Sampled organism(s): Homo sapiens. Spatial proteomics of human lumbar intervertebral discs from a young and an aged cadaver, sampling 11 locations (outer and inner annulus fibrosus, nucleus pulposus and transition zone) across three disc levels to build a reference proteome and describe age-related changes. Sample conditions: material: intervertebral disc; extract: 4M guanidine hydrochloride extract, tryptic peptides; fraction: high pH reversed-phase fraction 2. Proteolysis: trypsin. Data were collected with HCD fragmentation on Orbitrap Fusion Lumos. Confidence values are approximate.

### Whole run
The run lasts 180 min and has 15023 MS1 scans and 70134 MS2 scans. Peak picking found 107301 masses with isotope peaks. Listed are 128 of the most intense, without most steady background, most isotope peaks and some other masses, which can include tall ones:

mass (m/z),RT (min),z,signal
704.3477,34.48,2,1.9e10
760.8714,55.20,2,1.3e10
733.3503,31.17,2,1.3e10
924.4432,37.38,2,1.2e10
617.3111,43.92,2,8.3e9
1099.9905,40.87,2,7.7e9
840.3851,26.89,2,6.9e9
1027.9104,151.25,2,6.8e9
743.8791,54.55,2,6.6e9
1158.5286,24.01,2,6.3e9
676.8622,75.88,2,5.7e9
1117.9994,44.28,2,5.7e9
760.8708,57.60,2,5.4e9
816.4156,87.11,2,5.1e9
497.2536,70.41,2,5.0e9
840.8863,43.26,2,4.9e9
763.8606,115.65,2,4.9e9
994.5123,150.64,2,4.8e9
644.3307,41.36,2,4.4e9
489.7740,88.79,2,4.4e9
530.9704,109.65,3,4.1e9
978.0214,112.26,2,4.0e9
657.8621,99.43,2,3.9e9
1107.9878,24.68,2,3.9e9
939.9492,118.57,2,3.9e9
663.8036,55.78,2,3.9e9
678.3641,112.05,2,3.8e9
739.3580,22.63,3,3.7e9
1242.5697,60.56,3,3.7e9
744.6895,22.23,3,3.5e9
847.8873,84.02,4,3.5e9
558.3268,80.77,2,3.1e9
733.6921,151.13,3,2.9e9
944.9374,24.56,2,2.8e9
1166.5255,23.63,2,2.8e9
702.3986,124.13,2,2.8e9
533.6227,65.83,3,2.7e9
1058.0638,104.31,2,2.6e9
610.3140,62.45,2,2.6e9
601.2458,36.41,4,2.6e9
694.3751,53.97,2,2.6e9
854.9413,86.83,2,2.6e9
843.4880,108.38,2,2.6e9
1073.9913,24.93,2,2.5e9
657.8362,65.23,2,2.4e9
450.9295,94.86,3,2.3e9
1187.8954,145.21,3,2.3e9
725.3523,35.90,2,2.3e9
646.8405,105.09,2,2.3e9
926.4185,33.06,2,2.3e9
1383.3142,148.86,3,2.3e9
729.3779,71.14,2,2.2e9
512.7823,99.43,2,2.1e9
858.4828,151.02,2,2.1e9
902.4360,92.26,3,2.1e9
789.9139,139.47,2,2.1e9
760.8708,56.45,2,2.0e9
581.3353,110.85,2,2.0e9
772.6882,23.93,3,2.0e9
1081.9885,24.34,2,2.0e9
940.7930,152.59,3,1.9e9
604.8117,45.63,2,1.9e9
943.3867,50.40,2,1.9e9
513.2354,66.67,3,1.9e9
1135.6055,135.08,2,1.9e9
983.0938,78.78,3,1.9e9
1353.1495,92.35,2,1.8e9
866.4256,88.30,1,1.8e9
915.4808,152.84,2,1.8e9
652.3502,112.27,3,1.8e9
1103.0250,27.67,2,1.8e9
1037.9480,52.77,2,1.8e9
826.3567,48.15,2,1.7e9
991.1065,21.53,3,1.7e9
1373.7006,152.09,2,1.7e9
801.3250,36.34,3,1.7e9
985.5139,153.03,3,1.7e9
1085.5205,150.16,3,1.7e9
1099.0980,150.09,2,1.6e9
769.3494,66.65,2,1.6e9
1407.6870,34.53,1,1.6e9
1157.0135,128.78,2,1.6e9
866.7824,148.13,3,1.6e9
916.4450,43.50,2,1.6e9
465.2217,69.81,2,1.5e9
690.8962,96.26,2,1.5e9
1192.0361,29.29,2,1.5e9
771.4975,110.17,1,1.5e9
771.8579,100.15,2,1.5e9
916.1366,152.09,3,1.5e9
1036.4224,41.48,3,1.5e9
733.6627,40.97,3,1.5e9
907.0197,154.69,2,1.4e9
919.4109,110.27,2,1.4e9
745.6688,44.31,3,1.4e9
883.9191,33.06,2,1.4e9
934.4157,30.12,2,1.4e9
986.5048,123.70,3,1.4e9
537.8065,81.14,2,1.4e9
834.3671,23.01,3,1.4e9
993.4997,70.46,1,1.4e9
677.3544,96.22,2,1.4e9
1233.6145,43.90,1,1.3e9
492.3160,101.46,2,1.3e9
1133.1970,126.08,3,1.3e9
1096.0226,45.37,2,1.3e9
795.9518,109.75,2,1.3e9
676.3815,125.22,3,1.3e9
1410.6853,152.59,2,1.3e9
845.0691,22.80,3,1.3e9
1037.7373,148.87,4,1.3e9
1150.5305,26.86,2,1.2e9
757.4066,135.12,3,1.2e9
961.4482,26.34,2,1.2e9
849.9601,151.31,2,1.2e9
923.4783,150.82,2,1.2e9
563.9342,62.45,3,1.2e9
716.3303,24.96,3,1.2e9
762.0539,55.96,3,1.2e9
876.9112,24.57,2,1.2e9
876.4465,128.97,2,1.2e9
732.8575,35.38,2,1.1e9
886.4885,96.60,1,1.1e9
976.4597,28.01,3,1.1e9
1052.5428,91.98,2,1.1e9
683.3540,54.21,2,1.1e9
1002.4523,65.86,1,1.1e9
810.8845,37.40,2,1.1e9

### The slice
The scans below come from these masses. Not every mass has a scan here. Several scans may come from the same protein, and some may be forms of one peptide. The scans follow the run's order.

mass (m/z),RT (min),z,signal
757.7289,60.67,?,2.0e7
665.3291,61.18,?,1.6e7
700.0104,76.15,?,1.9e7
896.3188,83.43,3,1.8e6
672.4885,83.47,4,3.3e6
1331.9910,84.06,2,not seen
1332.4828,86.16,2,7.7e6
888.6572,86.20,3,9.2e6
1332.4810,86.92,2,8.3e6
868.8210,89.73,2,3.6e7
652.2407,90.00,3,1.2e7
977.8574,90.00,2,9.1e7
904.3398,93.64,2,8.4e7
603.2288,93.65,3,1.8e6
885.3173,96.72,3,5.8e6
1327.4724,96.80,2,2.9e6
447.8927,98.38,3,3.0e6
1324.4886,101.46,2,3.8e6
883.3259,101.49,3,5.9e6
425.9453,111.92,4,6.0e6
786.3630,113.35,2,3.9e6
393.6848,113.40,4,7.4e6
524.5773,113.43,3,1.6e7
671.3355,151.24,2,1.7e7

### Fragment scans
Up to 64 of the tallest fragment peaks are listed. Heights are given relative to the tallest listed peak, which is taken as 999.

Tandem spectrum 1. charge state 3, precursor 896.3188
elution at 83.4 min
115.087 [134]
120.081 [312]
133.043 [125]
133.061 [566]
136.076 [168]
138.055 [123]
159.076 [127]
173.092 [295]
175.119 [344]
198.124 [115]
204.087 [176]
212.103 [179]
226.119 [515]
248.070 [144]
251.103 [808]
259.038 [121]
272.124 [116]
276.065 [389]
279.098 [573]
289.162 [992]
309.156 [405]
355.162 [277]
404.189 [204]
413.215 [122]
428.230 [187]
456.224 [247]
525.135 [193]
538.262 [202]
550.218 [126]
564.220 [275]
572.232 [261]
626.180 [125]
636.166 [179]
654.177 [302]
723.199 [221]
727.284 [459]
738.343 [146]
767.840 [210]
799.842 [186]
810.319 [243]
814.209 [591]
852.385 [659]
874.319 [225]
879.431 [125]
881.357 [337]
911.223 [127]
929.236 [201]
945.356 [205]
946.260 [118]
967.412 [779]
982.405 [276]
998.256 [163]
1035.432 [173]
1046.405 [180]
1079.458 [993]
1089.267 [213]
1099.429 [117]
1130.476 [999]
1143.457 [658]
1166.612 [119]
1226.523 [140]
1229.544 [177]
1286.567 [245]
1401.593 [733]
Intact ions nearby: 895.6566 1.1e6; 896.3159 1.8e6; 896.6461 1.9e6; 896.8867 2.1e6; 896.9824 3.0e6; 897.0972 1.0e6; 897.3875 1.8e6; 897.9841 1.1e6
Ion assignments: 175.119 = y1, 289.162 = y2, 404.189 = y3, 564.220 = y4, 727.284 = y5, 874.319 = y6, 945.356 = y7, 1046.405 = y8, 1143.457 = y9, 572.232 = y9^2, 799.842 = y13^2, 276.065 = b2, 654.177 = b5, 814.209 = b6, 929.236 = b7, 1089.267 = b8, 810.319 = y6-64, 881.357 = y7-64, 982.405 = y8-64, 1079.458 = y9-64, 1226.523 = y10-64, 767.840 = y13-64^2, 636.166 = b5-18, 911.223 = b7-18, 248.070 = a2, 626.180 = a5, 309.156 = int(PPN), 456.224 = int(PPNF), 120.081 = immonium F, 133.043 = immonium C(cam), 136.076 = immonium Y
Top hit: DC(+57.02)PQEC(+57.02)DC(+57.02)PPNFPTAM(+15.99)YC(+57.02)DNR with an aluminium ion in place of three protons (+23.958 Da); the site is not settled
Probability: 90%
Other contenders: none
Source protein: Fibromodulin (FMOD, Q06828)

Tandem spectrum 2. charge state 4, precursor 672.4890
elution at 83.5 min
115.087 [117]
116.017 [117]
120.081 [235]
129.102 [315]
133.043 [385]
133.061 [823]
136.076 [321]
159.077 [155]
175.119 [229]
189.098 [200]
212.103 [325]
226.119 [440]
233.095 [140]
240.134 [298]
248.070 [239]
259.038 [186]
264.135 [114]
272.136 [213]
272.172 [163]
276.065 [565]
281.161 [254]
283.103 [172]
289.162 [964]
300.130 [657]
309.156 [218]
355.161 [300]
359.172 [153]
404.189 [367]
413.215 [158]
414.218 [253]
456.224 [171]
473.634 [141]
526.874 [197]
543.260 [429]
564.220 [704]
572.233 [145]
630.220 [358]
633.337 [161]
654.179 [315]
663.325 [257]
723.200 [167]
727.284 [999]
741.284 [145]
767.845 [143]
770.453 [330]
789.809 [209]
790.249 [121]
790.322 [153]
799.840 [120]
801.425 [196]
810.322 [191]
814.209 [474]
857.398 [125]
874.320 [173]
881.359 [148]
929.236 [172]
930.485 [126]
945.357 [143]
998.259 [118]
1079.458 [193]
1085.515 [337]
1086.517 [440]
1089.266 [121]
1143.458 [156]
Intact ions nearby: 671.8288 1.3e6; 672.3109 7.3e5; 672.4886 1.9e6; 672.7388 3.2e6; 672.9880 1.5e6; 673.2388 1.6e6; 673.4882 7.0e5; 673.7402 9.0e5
The same neutral mass as scan 1, in a different charge state and at about the same time. Shared peaks include scan 1's y3, y4, y5, y6, y7, y9, y9^2 and y13^2.
Ion assignments: 175.119 = y1, 289.162 = y2, 404.189 = y3, 564.220 = y4, 727.284 = y5, 874.320 = y6, 945.357 = y7, 1143.458 = y9, 572.233 = y9^2, 799.840 = y13^2, 276.065 = b2, 654.179 = b5, 814.209 = b6, 929.236 = b7, 1089.266 = b8, 272.136 = y2-17, 810.322 = y6-64, 881.359 = y7-64, 1079.458 = y9-64, 767.845 = y13-64^2, 248.070 = a2, 309.156 = int(PPN), 359.172 = int(PNF), 456.224 = int(PPNF), 120.081 = immonium F, 133.043 = immonium C(cam), 136.076 = immonium Y
Top hit: DC(+57.02)PQEC(+57.02)DC(+57.02)PPNFPTAM(+15.99)YC(+57.02)DNR and an aluminium ion in place of three protons (+23.958 Da), position not fixed by the fragments
Probability: 90%
Other contenders: none
Source protein: Fibromodulin (FMOD, Q06828)

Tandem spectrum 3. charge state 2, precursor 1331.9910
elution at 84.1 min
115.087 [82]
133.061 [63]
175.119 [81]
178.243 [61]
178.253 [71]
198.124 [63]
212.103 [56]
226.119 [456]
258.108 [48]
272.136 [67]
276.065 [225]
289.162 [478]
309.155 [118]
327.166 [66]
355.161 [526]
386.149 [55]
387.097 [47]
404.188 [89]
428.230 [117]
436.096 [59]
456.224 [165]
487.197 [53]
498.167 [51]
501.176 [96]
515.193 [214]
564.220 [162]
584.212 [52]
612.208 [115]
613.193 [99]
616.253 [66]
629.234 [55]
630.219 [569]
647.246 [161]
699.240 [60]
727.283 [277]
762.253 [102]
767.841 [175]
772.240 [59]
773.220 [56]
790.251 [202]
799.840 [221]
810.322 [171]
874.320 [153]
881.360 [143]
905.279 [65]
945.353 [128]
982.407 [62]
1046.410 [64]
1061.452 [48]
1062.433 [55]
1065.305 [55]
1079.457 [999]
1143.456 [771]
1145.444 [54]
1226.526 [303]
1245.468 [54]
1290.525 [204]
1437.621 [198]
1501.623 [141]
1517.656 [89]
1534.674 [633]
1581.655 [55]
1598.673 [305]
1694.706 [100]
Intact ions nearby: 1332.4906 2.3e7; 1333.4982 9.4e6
Relative to scan 2, this peptide measures about 23.96 Da lighter. The peaks in common include scan 2's y2, y3, y4, y5, y6, y7, y9 and y13^2. Shifted by that mass: that scan's b5 to 630.219, b6 to 790.251, b7 to 905.279, b8 to 1065.305.
Ion assignments: 175.119 = y1, 289.162 = y2, 404.188 = y3, 564.220 = y4, 727.283 = y5, 874.320 = y6, 945.353 = y7, 1046.410 = y8, 1143.456 = y9, 1290.525 = y10, 1501.623 = y12, 1598.673 = y13, 799.840 = y13^2, 276.065 = b2, 501.176 = b4, 630.219 = b5, 790.251 = b6, 905.279 = b7, 1065.305 = b8, 272.136 = y2-17, 810.322 = y6-64, 881.360 = y7-64, 982.407 = y8-64, 1079.457 = y9-64, 1226.526 = y10-64, 1437.621 = y12-64, 1534.674 = y13-64, 1581.655 = y13-17, 767.841 = y13-64^2, 1694.706 = y14-64, 612.208 = b5-18, 613.193 = b5-17, 772.240 = b6-18, 773.220 = b6-17, 762.253 = a6, 198.124 = int(PQ-28), 212.103 = int(PN), 226.119 = int(PQ), 258.108 = int(QE), 309.155 = int(PPN), 355.161 = int(PQE), 386.149 = int(C(+57.02)PQ), 436.096 = int(C(+57.02)DC(+57.02)), 456.224 = int(PPNF), 515.193 = int(C(+57.02)PQE)
Top hit: DC(+57.02)PQEC(+57.02)DC(+57.02)PPNFPTAM(+15.99)YC(+57.02)DNR
Probability: 99%
Other contenders: none
Source protein: Fibromodulin (FMOD, Q06828)

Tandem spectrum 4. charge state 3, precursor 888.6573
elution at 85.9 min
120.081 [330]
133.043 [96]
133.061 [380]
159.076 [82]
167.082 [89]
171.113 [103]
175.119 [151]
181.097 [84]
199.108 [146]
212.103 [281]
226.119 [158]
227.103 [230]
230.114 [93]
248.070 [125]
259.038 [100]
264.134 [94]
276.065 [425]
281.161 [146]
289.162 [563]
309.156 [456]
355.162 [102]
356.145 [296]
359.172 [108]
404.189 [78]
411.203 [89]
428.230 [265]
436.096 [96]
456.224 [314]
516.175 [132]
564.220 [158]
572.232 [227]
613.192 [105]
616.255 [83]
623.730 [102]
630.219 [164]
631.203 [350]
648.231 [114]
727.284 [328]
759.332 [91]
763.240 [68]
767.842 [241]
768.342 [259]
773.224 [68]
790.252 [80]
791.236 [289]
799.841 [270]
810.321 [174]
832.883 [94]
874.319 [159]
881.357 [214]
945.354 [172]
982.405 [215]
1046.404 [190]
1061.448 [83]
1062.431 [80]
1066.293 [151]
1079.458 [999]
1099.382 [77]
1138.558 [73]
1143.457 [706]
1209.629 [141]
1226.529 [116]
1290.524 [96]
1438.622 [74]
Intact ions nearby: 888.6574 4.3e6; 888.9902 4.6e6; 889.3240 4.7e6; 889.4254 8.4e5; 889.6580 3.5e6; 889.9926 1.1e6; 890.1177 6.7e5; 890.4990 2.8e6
Relative to scan 3, this peptide measures about 0.98 Da heavier. The peaks in common include scan 3's y4, y5, y6, y7, y8, y9, y10 and y13^2. Moved by the same mass: that scan's b5 to 631.203, b6 to 791.236, b8 to 1066.293.
Ion assignments: 175.119 = y1, 289.162 = y2, 404.189 = y3, 564.220 = y4, 727.284 = y5, 874.319 = y6, 945.354 = y7, 1046.404 = y8, 1143.457 = y9, 572.232 = y9^2, 1290.524 = y10, 799.841 = y13^2, 276.065 = b2, 631.203 = b5, 791.236 = b6, 1066.293 = b8, 810.321 = y6-64, 881.357 = y7-64, 982.405 = y8-64, 1079.458 = y9-64, 1226.529 = y10-64, 767.842 = y13-64^2, 613.192 = b5-18, 773.224 = b6-18, 248.070 = a2, 763.240 = a6, 309.156 = int(PPN), 356.145 = int(PQ(+0.98)E), 359.172 = int(PNF), 436.096 = int(C(+57.02)DC(+57.02)), 456.224 = int(PPNF), 516.175 = int(C(+57.02)PQ(+0.98)E), 120.081 = immonium F, 133.043 = immonium C(cam), 768.342 = y13-64^2 iso1
Top hit: DC(+57.02)PQ(+0.98)EC(+57.02)DC(+57.02)PPNFPTAM(+15.99)YC(+57.02)DNR
Probability: 90%
Other contenders: none
Source protein: Fibromodulin (FMOD, Q06828)

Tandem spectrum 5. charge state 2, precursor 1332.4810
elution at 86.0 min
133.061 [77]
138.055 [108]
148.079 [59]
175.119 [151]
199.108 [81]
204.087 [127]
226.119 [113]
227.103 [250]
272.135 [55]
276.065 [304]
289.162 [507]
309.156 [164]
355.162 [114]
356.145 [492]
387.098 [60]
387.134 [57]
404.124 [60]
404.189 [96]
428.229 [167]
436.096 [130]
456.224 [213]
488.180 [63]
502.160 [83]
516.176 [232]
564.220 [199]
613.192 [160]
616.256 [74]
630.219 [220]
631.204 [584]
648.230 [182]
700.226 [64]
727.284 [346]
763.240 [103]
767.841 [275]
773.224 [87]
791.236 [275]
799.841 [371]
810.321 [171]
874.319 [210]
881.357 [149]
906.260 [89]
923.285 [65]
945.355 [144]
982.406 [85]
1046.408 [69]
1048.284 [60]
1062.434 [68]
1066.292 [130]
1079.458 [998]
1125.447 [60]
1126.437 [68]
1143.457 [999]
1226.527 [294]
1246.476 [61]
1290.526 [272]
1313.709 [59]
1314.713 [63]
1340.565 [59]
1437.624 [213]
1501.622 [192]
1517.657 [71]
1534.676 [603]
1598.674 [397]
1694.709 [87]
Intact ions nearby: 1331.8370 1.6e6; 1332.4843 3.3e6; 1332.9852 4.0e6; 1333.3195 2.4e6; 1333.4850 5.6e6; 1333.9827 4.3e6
Same neutral mass as scan 4, in a different charge state and at about the same time. Recurring here: that scan's y4, y5, y6, y7, y8, y9, y10 and y13^2.
Ion assignments: 175.119 = y1, 289.162 = y2, 404.189 = y3, 564.220 = y4, 727.284 = y5, 874.319 = y6, 945.355 = y7, 1046.408 = y8, 1143.457 = y9, 1290.526 = y10, 1501.622 = y12, 1598.674 = y13, 799.841 = y13^2, 276.065 = b2, 502.160 = b4, 631.204 = b5, 791.236 = b6, 906.260 = b7, 1066.292 = b8, 272.135 = y2-17, 810.321 = y6-64, 881.357 = y7-64, 982.406 = y8-64, 1079.458 = y9-64, 1125.447 = y9-18, 1126.437 = y9-17, 1226.527 = y10-64, 1340.565 = y11-64, 1437.624 = y12-64, 1534.676 = y13-64, 767.841 = y13-64^2, 1694.709 = y14-64, 613.192 = b5-18, 773.224 = b6-18, 1048.284 = b8-18, 763.240 = a6, 199.108 = int(PT), 227.103 = int(PQ(+0.98)), 309.156 = int(PPN), 356.145 = int(PQ(+0.98)E), 387.134 = int(C(+57.02)PQ(+0.98)), 436.096 = int(C(+57.02)DC(+57.02)), 456.224 = int(PPNF), 516.176 = int(C(+57.02)PQ(+0.98)E)
Top hit: DC(+57.02)PQ(+0.98)EC(+57.02)DC(+57.02)PPNFPTAM(+15.99)YC(+57.02)DNR
Probability: 98%
Other contenders: none
Source protein: Fibromodulin (FMOD, Q06828)

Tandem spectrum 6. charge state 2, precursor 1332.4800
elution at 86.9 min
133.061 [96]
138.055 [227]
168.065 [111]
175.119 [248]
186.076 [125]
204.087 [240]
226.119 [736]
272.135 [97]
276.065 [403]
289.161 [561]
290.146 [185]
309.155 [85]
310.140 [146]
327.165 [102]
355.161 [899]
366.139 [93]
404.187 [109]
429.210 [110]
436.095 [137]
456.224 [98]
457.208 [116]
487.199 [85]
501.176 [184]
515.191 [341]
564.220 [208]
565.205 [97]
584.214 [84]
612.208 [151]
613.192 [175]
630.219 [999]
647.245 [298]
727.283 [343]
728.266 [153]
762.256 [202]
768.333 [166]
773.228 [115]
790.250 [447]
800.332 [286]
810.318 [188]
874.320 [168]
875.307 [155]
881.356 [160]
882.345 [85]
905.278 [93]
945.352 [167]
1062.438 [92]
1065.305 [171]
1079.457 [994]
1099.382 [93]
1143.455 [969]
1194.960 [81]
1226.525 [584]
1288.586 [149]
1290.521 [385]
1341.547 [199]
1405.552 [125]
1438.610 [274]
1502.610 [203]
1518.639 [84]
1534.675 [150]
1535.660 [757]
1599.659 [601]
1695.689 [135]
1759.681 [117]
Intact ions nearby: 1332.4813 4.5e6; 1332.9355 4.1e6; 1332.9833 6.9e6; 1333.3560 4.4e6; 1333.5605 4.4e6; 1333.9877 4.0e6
Same precursor as scan 5. A modification may sit on another residue here, which would move the fragments between the two sites. Shared peaks include that scan's y2, y3, y4, y5, y6, y7, y9 and y10.
Ion assignments: 175.119 = y1, 289.161 = y2, 404.187 = y3, 564.220 = y4, 727.283 = y5, 874.320 = y6, 945.352 = y7, 1143.455 = y9, 1290.521 = y10, 1405.552 = y11, 1502.610 = y12, 1599.659 = y13, 800.332 = y13^2, 1759.681 = y14, 1194.960 = y19^2, 276.065 = b2, 501.176 = b4, 630.219 = b5, 790.250 = b6, 905.278 = b7, 1065.305 = b8, 272.135 = y2-17, 810.318 = y6-64, 881.356 = y7-64, 1079.457 = y9-64, 1226.525 = y10-64, 1341.547 = y11-64, 1438.610 = y12-64, 1535.660 = y13-64, 768.333 = y13-64^2, 1695.689 = y14-64, 612.208 = b5-18, 613.192 = b5-17, 773.228 = b6-17, 762.256 = a6, 226.119 = int(PQ), 310.140 = int(PPN(+0.98)), 355.161 = int(PQE), 436.095 = int(C(+57.02)DC(+57.02)), 457.208 = int(PPN(+0.98)F), 515.191 = int(C(+57.02)PQE)
Top hit: DC(+57.02)PQEC(+57.02)DC(+57.02)PPN(+0.98)FPTAM(+15.99)YC(+57.02)DNR
Probability: 99%
Other contenders: none
Source protein: Fibromodulin (FMOD, Q06828)

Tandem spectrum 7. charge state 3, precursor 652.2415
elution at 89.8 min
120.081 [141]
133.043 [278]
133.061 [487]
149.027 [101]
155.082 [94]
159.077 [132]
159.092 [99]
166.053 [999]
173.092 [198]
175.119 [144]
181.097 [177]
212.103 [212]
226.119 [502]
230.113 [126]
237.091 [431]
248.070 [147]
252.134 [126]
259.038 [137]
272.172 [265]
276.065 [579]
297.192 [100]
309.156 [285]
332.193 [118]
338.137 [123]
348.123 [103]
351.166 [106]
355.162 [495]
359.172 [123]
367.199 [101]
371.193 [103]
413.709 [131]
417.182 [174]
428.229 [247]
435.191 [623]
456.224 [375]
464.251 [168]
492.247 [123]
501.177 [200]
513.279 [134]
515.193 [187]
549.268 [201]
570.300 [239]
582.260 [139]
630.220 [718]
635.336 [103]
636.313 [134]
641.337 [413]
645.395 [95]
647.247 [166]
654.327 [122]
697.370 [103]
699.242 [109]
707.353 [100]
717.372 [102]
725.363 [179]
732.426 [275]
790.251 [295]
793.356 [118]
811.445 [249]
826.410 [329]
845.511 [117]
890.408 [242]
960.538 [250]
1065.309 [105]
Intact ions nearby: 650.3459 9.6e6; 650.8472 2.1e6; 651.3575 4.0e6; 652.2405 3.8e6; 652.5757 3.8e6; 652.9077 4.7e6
Relative to scan 3, this peptide measures about 708.26 Da lighter. The peaks in common include scan 3's b2, b4, b5, b6 and b8. Shifted by that mass: that scan's y6 to 166.053 (y1 here), y7 to 237.091 (y2 here), y8 to 338.137 (y3 here), y9 to 435.191 (y4 here), y10 to 582.260 (y5 here).
Ion assignments: 166.053 = y1, 237.091 = y2, 338.137 = y3, 435.191 = y4, 582.260 = y5, 793.356 = y7, 890.408 = y8, 276.065 = b2, 501.177 = b4, 630.220 = b5, 790.251 = b6, 1065.309 = b8, 173.092 = y2-64, 371.193 = y4-64, 417.182 = y4-18, 826.410 = y8-64, 248.070 = a2, 309.156 = int(PPN), 355.162 = int(PQE), 359.172 = int(PNF), 456.224 = int(PPNF), 515.193 = int(C(+57.02)PQE), 654.327 = int(PPNFPT), 120.081 = immonium F, 133.043 = immonium C(cam)
Top hit: DC(+57.02)PQEC(+57.02)DC(+57.02)PPNFPTAM(+15.99)
Probability: 99%
Other contenders: none
Source protein: Fibromodulin (FMOD, Q06828)

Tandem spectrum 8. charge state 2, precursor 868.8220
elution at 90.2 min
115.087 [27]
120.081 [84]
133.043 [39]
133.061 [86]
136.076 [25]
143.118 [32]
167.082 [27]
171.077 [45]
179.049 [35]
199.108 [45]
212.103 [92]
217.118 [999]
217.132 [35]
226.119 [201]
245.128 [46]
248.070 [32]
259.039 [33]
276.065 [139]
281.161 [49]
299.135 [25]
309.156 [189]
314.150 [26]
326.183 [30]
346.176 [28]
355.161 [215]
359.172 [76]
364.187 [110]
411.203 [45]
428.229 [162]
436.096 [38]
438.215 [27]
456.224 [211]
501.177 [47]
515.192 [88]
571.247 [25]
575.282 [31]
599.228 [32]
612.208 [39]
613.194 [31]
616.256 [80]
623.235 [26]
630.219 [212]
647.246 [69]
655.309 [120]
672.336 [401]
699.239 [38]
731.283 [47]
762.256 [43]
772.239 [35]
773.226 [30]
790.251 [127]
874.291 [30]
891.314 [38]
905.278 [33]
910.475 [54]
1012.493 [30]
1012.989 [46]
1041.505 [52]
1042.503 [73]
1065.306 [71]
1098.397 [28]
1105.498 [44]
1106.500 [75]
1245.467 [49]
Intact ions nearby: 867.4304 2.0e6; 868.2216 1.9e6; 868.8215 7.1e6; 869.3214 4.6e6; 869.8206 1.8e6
Against scan 7, this peptide measures about 218.07 Da lighter. The peaks in common include that scan's b2, b4, b5, b6 and b8. Moved by the same mass: that scan's y4 to 217.118 (y2 here), y5 to 364.187 (y3 here), y7 to 575.282 (y5 here), y8 to 672.336 (y6 here).
Ion assignments: 217.118 = y2, 364.187 = y3, 575.282 = y5, 672.336 = y6, 276.065 = b2, 501.177 = b4, 630.219 = b5, 790.251 = b6, 905.278 = b7, 1065.306 = b8, 199.108 = y2-18, 346.176 = y3-18, 655.309 = y6-17, 612.208 = b5-18, 613.194 = b5-17, 772.239 = b6-18, 773.226 = b6-17, 248.070 = a2, 762.256 = a6, 212.103 = int(PN), 217.132 = int(FP-28), 226.119 = int(PQ), 245.128 = int(FP), 309.156 = int(PPN), 355.161 = int(PQE), 359.172 = int(PNF), 436.096 = int(C(+57.02)DC(+57.02)), 456.224 = int(PPNF), 515.192 = int(C(+57.02)PQE), 120.081 = immonium F, 133.043 = immonium C(cam)
Top hit: DC(+57.02)PQEC(+57.02)DC(+57.02)PPNFPT
Probability: 99%
Other contenders: none
Source protein: Fibromodulin (FMOD, Q06828)

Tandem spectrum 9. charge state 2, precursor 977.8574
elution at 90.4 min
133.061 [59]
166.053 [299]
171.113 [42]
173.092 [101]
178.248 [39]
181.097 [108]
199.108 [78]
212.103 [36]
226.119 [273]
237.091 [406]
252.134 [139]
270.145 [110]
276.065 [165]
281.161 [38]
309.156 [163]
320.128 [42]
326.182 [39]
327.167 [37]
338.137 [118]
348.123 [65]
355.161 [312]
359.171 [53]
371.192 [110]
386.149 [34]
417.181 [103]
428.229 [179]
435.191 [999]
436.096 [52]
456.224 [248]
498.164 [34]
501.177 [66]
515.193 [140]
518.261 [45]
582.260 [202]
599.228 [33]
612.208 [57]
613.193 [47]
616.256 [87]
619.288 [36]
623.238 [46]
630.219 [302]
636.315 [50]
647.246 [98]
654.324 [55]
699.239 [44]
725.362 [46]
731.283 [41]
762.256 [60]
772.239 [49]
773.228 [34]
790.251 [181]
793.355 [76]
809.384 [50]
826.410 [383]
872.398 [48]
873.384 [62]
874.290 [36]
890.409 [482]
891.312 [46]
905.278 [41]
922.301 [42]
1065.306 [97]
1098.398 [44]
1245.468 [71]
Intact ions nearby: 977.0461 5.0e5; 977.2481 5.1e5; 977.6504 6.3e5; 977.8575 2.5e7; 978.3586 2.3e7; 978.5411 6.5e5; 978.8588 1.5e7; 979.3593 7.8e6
The same neutral mass as scan 7, at another charge. Shared peaks include scan 7's b8, y1, y2, y3, y4, y5, y7 and y8.
Ion assignments: 166.053 = y1, 237.091 = y2, 338.137 = y3, 435.191 = y4, 582.260 = y5, 793.355 = y7, 890.409 = y8, 276.065 = b2, 501.177 = b4, 630.219 = b5, 790.251 = b6, 905.278 = b7, 1065.306 = b8, 173.092 = y2-64, 320.128 = y3-18, 371.192 = y4-64, 417.181 = y4-18, 518.261 = y5-64, 826.410 = y8-64, 872.398 = y8-18, 873.384 = y8-17, 612.208 = b5-18, 613.193 = b5-17, 772.239 = b6-18, 773.228 = b6-17, 762.256 = a6, 171.113 = int(PT-28), 181.097 = int(PT-18), 199.108 = int(PT), 212.103 = int(PN), 226.119 = int(PQ), 252.134 = int(PTA-18), 270.145 = int(PTA), 309.156 = int(PPN), 355.161 = int(PQE), 359.171 = int(PNF), 386.149 = int(C(+57.02)PQ), 436.096 = int(C(+57.02)DC(+57.02)), 456.224 = int(PPNF), 515.193 = int(C(+57.02)PQE), 654.324 = int(PPNFPT)
Top hit: DC(+57.02)PQEC(+57.02)DC(+57.02)PPNFPTAM(+15.99)
Probability: 99%
Other contenders: none
Source protein: Fibromodulin (FMOD, Q06828)

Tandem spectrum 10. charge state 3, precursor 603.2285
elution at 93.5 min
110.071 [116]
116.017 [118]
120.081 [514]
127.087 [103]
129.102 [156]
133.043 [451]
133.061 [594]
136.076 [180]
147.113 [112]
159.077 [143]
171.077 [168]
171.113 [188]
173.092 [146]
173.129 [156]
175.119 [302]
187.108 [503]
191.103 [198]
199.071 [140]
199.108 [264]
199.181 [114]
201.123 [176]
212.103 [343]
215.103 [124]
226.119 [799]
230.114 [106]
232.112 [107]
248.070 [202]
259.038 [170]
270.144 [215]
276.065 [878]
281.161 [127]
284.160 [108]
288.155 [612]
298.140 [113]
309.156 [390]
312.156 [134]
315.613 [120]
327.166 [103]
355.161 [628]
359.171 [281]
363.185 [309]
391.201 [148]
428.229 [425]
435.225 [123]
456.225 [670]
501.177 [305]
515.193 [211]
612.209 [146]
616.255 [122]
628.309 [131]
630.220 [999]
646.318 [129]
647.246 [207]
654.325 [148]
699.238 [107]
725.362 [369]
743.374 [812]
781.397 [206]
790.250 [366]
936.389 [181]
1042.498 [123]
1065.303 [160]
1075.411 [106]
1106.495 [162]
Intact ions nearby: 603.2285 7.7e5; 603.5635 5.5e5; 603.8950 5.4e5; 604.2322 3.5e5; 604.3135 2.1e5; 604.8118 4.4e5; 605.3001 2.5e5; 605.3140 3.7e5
Against scan 8, this peptide measures about 71.03 Da heavier. The peaks in common include that scan's b2, b4, b5, b6 and b8. Shifted by that mass: scan 8's y2 to 288.155 (y3 here), y3 to 435.225 (y4 here), y5 to 646.318 (y6 here), y6 to 743.374 (y7 here).
Ion assignments: 191.103 = y2, 288.155 = y3, 435.225 = y4, 646.318 = y6, 743.374 = y7, 276.065 = b2, 501.177 = b4, 630.220 = b5, 790.250 = b6, 1065.303 = b8, 173.092 = y2-18, 270.144 = y3-18, 628.309 = y6-18, 725.362 = y7-18, 612.209 = b5-18, 248.070 = a2, 309.156 = int(PPN), 355.161 = int(PQE), 359.171 = int(PNF), 456.225 = int(PPNF), 515.193 = int(C(+57.02)PQE), 654.325 = int(PPNFPT), 120.081 = immonium F, 133.043 = immonium C(cam)
Top hit: DC(+57.02)PQEC(+57.02)DC(+57.02)PPNFPTA
Probability: 99%
Other contenders: none
Source protein: Fibromodulin (FMOD, Q06828)

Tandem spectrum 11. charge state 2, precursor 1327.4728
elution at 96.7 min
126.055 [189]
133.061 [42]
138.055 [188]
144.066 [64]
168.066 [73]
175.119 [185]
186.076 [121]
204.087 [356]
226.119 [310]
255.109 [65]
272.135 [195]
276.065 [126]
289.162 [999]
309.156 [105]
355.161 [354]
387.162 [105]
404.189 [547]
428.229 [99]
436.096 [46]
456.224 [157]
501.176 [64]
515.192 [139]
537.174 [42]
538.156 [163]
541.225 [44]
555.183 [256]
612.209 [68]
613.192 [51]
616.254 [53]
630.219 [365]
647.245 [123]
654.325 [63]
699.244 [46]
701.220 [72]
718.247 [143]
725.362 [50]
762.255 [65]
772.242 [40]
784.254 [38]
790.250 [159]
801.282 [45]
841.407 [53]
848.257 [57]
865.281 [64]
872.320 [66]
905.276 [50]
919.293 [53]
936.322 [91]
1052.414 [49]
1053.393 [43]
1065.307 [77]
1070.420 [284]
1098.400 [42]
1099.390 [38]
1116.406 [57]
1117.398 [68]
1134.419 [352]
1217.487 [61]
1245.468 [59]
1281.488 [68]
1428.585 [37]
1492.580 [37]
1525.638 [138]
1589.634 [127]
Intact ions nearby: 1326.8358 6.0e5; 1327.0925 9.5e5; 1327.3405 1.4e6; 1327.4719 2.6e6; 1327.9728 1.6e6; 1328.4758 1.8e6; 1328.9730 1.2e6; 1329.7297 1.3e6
Relative to scan 3, the neutral mass is about 9.04 Da lighter. Shared peaks include scan 3's b4, b5, b6, b7, b8, y1, y2 and y3. Moved by the same mass: that scan's y4 to 555.183, y5 to 718.247, y6 to 865.281, y7 to 936.322, y9 to 1134.419.
Ion assignments: 175.119 = y1, 289.162 = y2, 404.189 = y3, 555.183 = y4, 718.247 = y5, 865.281 = y6, 936.322 = y7, 1134.419 = y9, 1281.488 = y10, 1492.580 = y12, 1589.634 = y13, 276.065 = b2, 501.176 = b4, 630.219 = b5, 790.250 = b6, 905.276 = b7, 1065.307 = b8, 272.135 = y2-17, 387.162 = y3-17, 537.174 = y4-18, 538.156 = y4-17, 701.220 = y5-17, 801.282 = y6-64, 848.257 = y6-17, 872.320 = y7-64, 919.293 = y7-17, 1070.420 = y9-64, 1116.406 = y9-18, 1117.398 = y9-17, 1217.487 = y10-64, 1428.585 = y12-64, 1525.638 = y13-64, 612.209 = b5-18, 613.192 = b5-17, 772.242 = b6-18, 762.255 = a6, 226.119 = int(PQ), 309.156 = int(PPN), 355.161 = int(PQE), 436.096 = int(C(+57.02)DC(+57.02)), 456.224 = int(PPNF), 515.192 = int(C(+57.02)PQE), 654.325 = int(PPNFPT)
Top hit: DC(+57.02)PQEC(+57.02)DC(+57.02)PPNFPTAM(+15.99)YC(+47.98)DNR
Probability: 90%
Other contenders: none
Source protein: Fibromodulin (FMOD, Q06828)

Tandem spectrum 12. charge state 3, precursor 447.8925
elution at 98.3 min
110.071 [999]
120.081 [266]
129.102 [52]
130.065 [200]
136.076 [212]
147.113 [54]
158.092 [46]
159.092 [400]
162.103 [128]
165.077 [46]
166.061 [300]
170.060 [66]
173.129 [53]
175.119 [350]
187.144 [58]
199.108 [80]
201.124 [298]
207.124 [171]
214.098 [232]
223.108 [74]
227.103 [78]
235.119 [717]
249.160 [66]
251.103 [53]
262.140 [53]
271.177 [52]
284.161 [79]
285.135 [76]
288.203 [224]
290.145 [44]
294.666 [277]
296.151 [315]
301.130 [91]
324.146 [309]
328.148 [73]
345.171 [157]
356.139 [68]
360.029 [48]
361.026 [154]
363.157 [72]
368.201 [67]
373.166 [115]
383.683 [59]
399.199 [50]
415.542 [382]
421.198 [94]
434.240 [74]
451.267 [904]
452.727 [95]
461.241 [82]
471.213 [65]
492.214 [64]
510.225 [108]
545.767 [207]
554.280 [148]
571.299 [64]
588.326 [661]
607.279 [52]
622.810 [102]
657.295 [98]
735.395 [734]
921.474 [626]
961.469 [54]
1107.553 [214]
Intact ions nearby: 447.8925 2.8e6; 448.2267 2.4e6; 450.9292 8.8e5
Ion assignments: 175.119 = y1, 288.203 = y2, 451.267 = y3, 588.326 = y4, 294.666 = y4^2, 735.395 = y5, 368.201 = y5^2, 921.474 = y6, 461.241 = y6^2, 1107.553 = y7, 554.280 = y7^2, 622.810 = y8^2, 415.542 = y8^3, 235.119 = b2, 421.198 = b3, 607.279 = b4, 158.092 = y1-17, 271.177 = y2-17, 434.240 = y3-17, 571.299 = y4-17, 452.727 = y6-17^2, 545.767 = y7-17^2, 207.124 = a2, 285.135 = int(FH), 296.151 = int(HW-28), 301.130 = int(HY), 324.146 = int(HW), 345.171 = int(WW-28), 373.166 = int(WW), 471.213 = int(WFH), 510.225 = int(HWW), 657.295 = int(HWWF), 110.071 = immonium H, 120.081 = immonium F, 136.076 = immonium Y, 159.092 = immonium W
Top hit: PHWWFHYLR
Probability: 99%
Other contenders: none
Source protein: Fibromodulin (FMOD, Q06828)

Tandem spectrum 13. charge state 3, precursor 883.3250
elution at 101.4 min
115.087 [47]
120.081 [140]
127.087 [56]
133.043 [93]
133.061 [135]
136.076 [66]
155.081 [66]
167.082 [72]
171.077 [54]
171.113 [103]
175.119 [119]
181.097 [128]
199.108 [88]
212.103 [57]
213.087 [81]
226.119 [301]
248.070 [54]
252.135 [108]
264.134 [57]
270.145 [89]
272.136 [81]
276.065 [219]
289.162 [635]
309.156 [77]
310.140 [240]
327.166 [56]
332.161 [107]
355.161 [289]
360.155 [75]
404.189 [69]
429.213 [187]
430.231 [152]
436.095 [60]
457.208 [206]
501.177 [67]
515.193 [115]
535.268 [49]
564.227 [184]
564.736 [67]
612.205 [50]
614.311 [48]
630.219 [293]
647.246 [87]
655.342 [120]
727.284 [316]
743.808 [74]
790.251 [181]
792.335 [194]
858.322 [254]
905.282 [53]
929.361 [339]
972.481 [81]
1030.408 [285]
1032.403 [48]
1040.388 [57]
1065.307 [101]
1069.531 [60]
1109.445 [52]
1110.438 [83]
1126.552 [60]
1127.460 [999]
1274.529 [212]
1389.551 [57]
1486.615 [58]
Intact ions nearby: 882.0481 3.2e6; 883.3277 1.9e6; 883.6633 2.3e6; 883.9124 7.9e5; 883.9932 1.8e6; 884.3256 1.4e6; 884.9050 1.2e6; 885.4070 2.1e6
Relative to scan 6, the neutral mass is about 15.99 Da lighter. Shared peaks include that scan's b5, b6, b7, b8, y1, y2, y3 and y5. Shifted by that mass: scan 6's y6 to 858.322, y7 to 929.361, y9 to 1127.460, y10 to 1274.529, y11 to 1389.551.
Ion assignments: 175.119 = y1, 289.162 = y2, 404.189 = y3, 727.284 = y5, 858.322 = y6, 929.361 = y7, 1030.408 = y8, 1127.460 = y9, 1274.529 = y10, 1389.551 = y11, 1486.615 = y12, 743.808 = y12^2, 792.335 = y13^2, 276.065 = b2, 501.177 = b4, 630.219 = b5, 790.251 = b6, 905.282 = b7, 1065.307 = b8, 272.136 = y2-17, 1109.445 = y9-18, 1110.438 = y9-17, 612.205 = b5-18, 248.070 = a2, 171.113 = int(PT-28), 181.097 = int(PT-18), 199.108 = int(PT), 213.087 = int(PN(+0.98)), 226.119 = int(PQ), 252.135 = int(PTA-18), 270.145 = int(PTA), 310.140 = int(PPN(+0.98)), 355.161 = int(PQE), 360.155 = int(PN(+0.98)F), 436.095 = int(C(+57.02)DC(+57.02)), 457.208 = int(PPN(+0.98)F), 515.193 = int(C(+57.02)PQE), 120.081 = immonium F, 133.043 = immonium C(cam), 136.076 = immonium Y
Top hit: DC(+57.02)PQEC(+57.02)DC(+57.02)PPN(+0.98)FPTAMYC(+57.02)DNR
Probability: 98%
Other contenders: none
Source protein: Fibromodulin (FMOD, Q06828)

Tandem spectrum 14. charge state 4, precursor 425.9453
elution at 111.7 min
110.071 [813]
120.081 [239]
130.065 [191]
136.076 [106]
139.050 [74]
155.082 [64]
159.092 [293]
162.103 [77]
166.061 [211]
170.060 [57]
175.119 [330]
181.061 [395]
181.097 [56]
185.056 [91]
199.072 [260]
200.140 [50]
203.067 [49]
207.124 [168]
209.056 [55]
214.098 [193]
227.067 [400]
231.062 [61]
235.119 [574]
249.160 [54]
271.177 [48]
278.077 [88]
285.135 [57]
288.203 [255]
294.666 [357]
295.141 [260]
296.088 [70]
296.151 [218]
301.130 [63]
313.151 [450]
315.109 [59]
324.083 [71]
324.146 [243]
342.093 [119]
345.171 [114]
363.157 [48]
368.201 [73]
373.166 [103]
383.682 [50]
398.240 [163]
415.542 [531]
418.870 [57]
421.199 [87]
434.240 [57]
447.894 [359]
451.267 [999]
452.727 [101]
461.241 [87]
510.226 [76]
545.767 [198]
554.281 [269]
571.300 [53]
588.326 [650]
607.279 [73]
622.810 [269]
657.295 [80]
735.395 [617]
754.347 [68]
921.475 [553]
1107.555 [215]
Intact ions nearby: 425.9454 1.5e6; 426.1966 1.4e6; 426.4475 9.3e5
Compared with scan 12, this peptide measures about 359.10 Da heavier. The peaks in common include scan 12's y5, y5^2, y6, y6^2, y7, y7^2, y8^2 and y8^3.
Ion assignments: 175.119 = y1, 288.203 = y2, 451.267 = y3, 588.326 = y4, 294.666 = y4^2, 735.395 = y5, 368.201 = y5^2, 921.475 = y6, 461.241 = y6^2, 1107.555 = y7, 554.281 = y7^2, 622.810 = y8^2, 415.542 = y8^3, 447.894 = y9^3, 271.177 = y2-17, 434.240 = y3-17, 571.300 = y4-17, 452.727 = y6-17^2, 545.767 = y7-17^2, 227.067 = b2-18, 342.093 = b3-18, 203.067 = int(DD-28), 207.124 = int(PH-28), 231.062 = int(DD), 235.119 = int(PH), 285.135 = int(FH), 296.151 = int(HW-28), 301.130 = int(HY), 324.146 = int(HW), 345.171 = int(WW-28), 373.166 = int(WW), 421.199 = int(PHW), 510.226 = int(HWW), 607.279 = int(PHWW), 657.295 = int(HWWF), 754.347 = int(PHWWF), 110.071 = immonium H, 120.081 = immonium F, 136.076 = immonium Y, 159.092 = immonium W
Top hit: EDDPHWWFHYLR
Probability: 99%
Other contenders: none
Source protein: Fibromodulin (FMOD, Q06828)

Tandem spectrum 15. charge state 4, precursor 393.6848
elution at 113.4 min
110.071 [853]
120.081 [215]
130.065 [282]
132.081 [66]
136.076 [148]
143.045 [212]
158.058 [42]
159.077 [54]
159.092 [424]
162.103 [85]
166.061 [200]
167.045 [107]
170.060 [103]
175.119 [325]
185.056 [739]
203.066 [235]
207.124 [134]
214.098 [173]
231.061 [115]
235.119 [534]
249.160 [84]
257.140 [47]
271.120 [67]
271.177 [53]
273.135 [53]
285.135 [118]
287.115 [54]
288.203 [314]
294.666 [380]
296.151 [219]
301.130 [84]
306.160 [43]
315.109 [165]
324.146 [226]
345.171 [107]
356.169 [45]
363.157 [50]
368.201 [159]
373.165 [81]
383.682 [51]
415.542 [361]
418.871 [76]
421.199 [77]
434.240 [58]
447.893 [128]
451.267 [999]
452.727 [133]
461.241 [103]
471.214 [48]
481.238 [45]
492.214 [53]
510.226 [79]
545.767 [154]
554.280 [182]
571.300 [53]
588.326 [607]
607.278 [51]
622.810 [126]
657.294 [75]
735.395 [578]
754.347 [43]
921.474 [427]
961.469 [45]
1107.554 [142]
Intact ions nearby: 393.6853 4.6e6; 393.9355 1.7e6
Against scan 14, the neutral mass is about 129.04 Da lighter. The peaks in common include scan 14's y5^2, y6, y6^2, y7, y7^2, y8^2, y8^3 and y9^3.
Ion assignments: 175.119 = y1, 288.203 = y2, 451.267 = y3, 588.326 = y4, 294.666 = y4^2, 735.395 = y5, 368.201 = y5^2, 921.474 = y6, 461.241 = y6^2, 1107.554 = y7, 554.280 = y7^2, 622.810 = y8^2, 415.542 = y8^3, 447.893 = y9^3, 231.061 = b2, 271.177 = y2-17, 434.240 = y3-17, 571.300 = y4-17, 452.727 = y6-17^2, 545.767 = y7-17^2, 203.066 = a2, 207.124 = int(PH-28), 235.119 = int(PH), 257.140 = int(FH-28), 273.135 = int(HY-28), 285.135 = int(FH), 296.151 = int(HW-28), 301.130 = int(HY), 324.146 = int(HW), 345.171 = int(WW-28), 373.165 = int(WW), 421.199 = int(PHW), 471.214 = int(WFH), 510.226 = int(HWW), 607.278 = int(PHWW), 657.294 = int(HWWF), 754.347 = int(PHWWF), 110.071 = immonium H, 120.081 = immonium F, 136.076 = immonium Y, 159.092 = immonium W
Top hit: DDPHWWFHYLR
Probability: 99%
Other contenders: none
Source protein: Fibromodulin (FMOD, Q06828)

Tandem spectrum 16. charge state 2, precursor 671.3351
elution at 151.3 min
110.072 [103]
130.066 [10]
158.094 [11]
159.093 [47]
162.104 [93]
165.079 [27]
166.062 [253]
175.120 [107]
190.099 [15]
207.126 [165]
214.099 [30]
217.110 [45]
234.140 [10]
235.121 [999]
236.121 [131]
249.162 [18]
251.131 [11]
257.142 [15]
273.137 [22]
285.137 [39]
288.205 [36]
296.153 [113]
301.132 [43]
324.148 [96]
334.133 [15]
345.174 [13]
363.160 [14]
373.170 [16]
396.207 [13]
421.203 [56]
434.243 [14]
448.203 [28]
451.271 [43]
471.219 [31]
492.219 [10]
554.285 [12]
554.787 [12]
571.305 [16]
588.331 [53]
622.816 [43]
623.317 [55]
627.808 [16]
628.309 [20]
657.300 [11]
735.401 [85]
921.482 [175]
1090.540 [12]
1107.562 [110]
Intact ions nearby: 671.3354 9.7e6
Same neutral mass as scan 12, at another charge, but 53 min later. Shared peaks include scan 12's y2, y3, y4, y5, y6, y7, y7^2 and y8^2.
Ion assignments: 175.120 = y1, 288.205 = y2, 451.271 = y3, 588.331 = y4, 735.401 = y5, 921.482 = y6, 1107.562 = y7, 554.285 = y7^2, 622.816 = y8^2, 235.121 = b2, 421.203 = b3, 158.094 = y1-17, 434.243 = y3-17, 571.305 = y4-17, 1090.540 = y7-17, 217.110 = b2-18, 207.126 = a2, 257.142 = int(FH-28), 273.137 = int(HY-28), 285.137 = int(FH), 296.153 = int(HW-28), 301.132 = int(HY), 324.148 = int(HW), 345.174 = int(WW-28), 373.170 = int(WW), 448.203 = int(FHY), 471.219 = int(WFH), 657.300 = int(HWWF), 110.072 = immonium H, 159.093 = immonium W, 554.787 = y7^2 iso1, 623.317 = y8^2 iso1
Top hit: PHWWFHYLR
Probability: 99%
Other contenders: none
Source protein: Fibromodulin (FMOD, Q06828)

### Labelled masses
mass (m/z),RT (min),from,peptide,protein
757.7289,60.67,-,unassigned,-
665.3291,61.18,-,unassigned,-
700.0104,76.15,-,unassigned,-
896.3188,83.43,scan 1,"DC(+57.02)PQEC(+57.02)DC(+57.02)PPNFPTAM(+15.99)YC(+57.02)DNR and an aluminium ion in place of three protons (+23.958 Da), position not fixed by the fragments",FMOD
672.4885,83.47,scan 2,"DC(+57.02)PQEC(+57.02)DC(+57.02)PPNFPTAM(+15.99)YC(+57.02)DNR plus an aluminium ion in place of three protons (+23.958 Da), site not determined",FMOD
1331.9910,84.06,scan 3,DC(+57.02)PQEC(+57.02)DC(+57.02)PPNFPTAM(+15.99)YC(+57.02)DNR,FMOD
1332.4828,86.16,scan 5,DC(+57.02)PQ(+0.98)EC(+57.02)DC(+57.02)PPNFPTAM(+15.99)YC(+57.02)DNR,FMOD
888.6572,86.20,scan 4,DC(+57.02)PQ(+0.98)EC(+57.02)DC(+57.02)PPNFPTAM(+15.99)YC(+57.02)DNR,FMOD
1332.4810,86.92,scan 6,DC(+57.02)PQEC(+57.02)DC(+57.02)PPN(+0.98)FPTAM(+15.99)YC(+57.02)DNR,FMOD
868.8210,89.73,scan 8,DC(+57.02)PQEC(+57.02)DC(+57.02)PPNFPT,FMOD
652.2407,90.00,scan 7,DC(+57.02)PQEC(+57.02)DC(+57.02)PPNFPTAM(+15.99),FMOD
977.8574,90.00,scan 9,DC(+57.02)PQEC(+57.02)DC(+57.02)PPNFPTAM(+15.99),FMOD
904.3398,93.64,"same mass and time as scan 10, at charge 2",DC(+57.02)PQEC(+57.02)DC(+57.02)PPNFPTA,FMOD
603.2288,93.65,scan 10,DC(+57.02)PQEC(+57.02)DC(+57.02)PPNFPTA,FMOD
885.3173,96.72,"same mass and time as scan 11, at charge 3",DC(+57.02)PQEC(+57.02)DC(+57.02)PPNFPTAM(+15.99)YC(+47.98)DNR,FMOD
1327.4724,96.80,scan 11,DC(+57.02)PQEC(+57.02)DC(+57.02)PPNFPTAM(+15.99)YC(+47.98)DNR,FMOD
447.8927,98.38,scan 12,PHWWFHYLR,FMOD
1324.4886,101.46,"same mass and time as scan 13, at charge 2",DC(+57.02)PQEC(+57.02)DC(+57.02)PPN(+0.98)FPTAMYC(+57.02)DNR,FMOD
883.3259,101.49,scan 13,DC(+57.02)PQEC(+57.02)DC(+57.02)PPN(+0.98)FPTAMYC(+57.02)DNR,FMOD
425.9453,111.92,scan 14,EDDPHWWFHYLR,FMOD
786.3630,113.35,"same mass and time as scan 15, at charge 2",DDPHWWFHYLR,FMOD
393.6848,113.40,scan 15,DDPHWWFHYLR,FMOD
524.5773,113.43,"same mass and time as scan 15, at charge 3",DDPHWWFHYLR,FMOD
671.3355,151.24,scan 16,PHWWFHYLR,FMOD

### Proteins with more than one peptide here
- Scans 1, 2, 3, 4, 5, 6, 7, 8, 9, 10, 11, 12, 13, 14, 15 and 16: 7 peptides of Fibromodulin (FMOD, Q06828). These scans cover residues 21-32 and 75-95 of its 376 residues.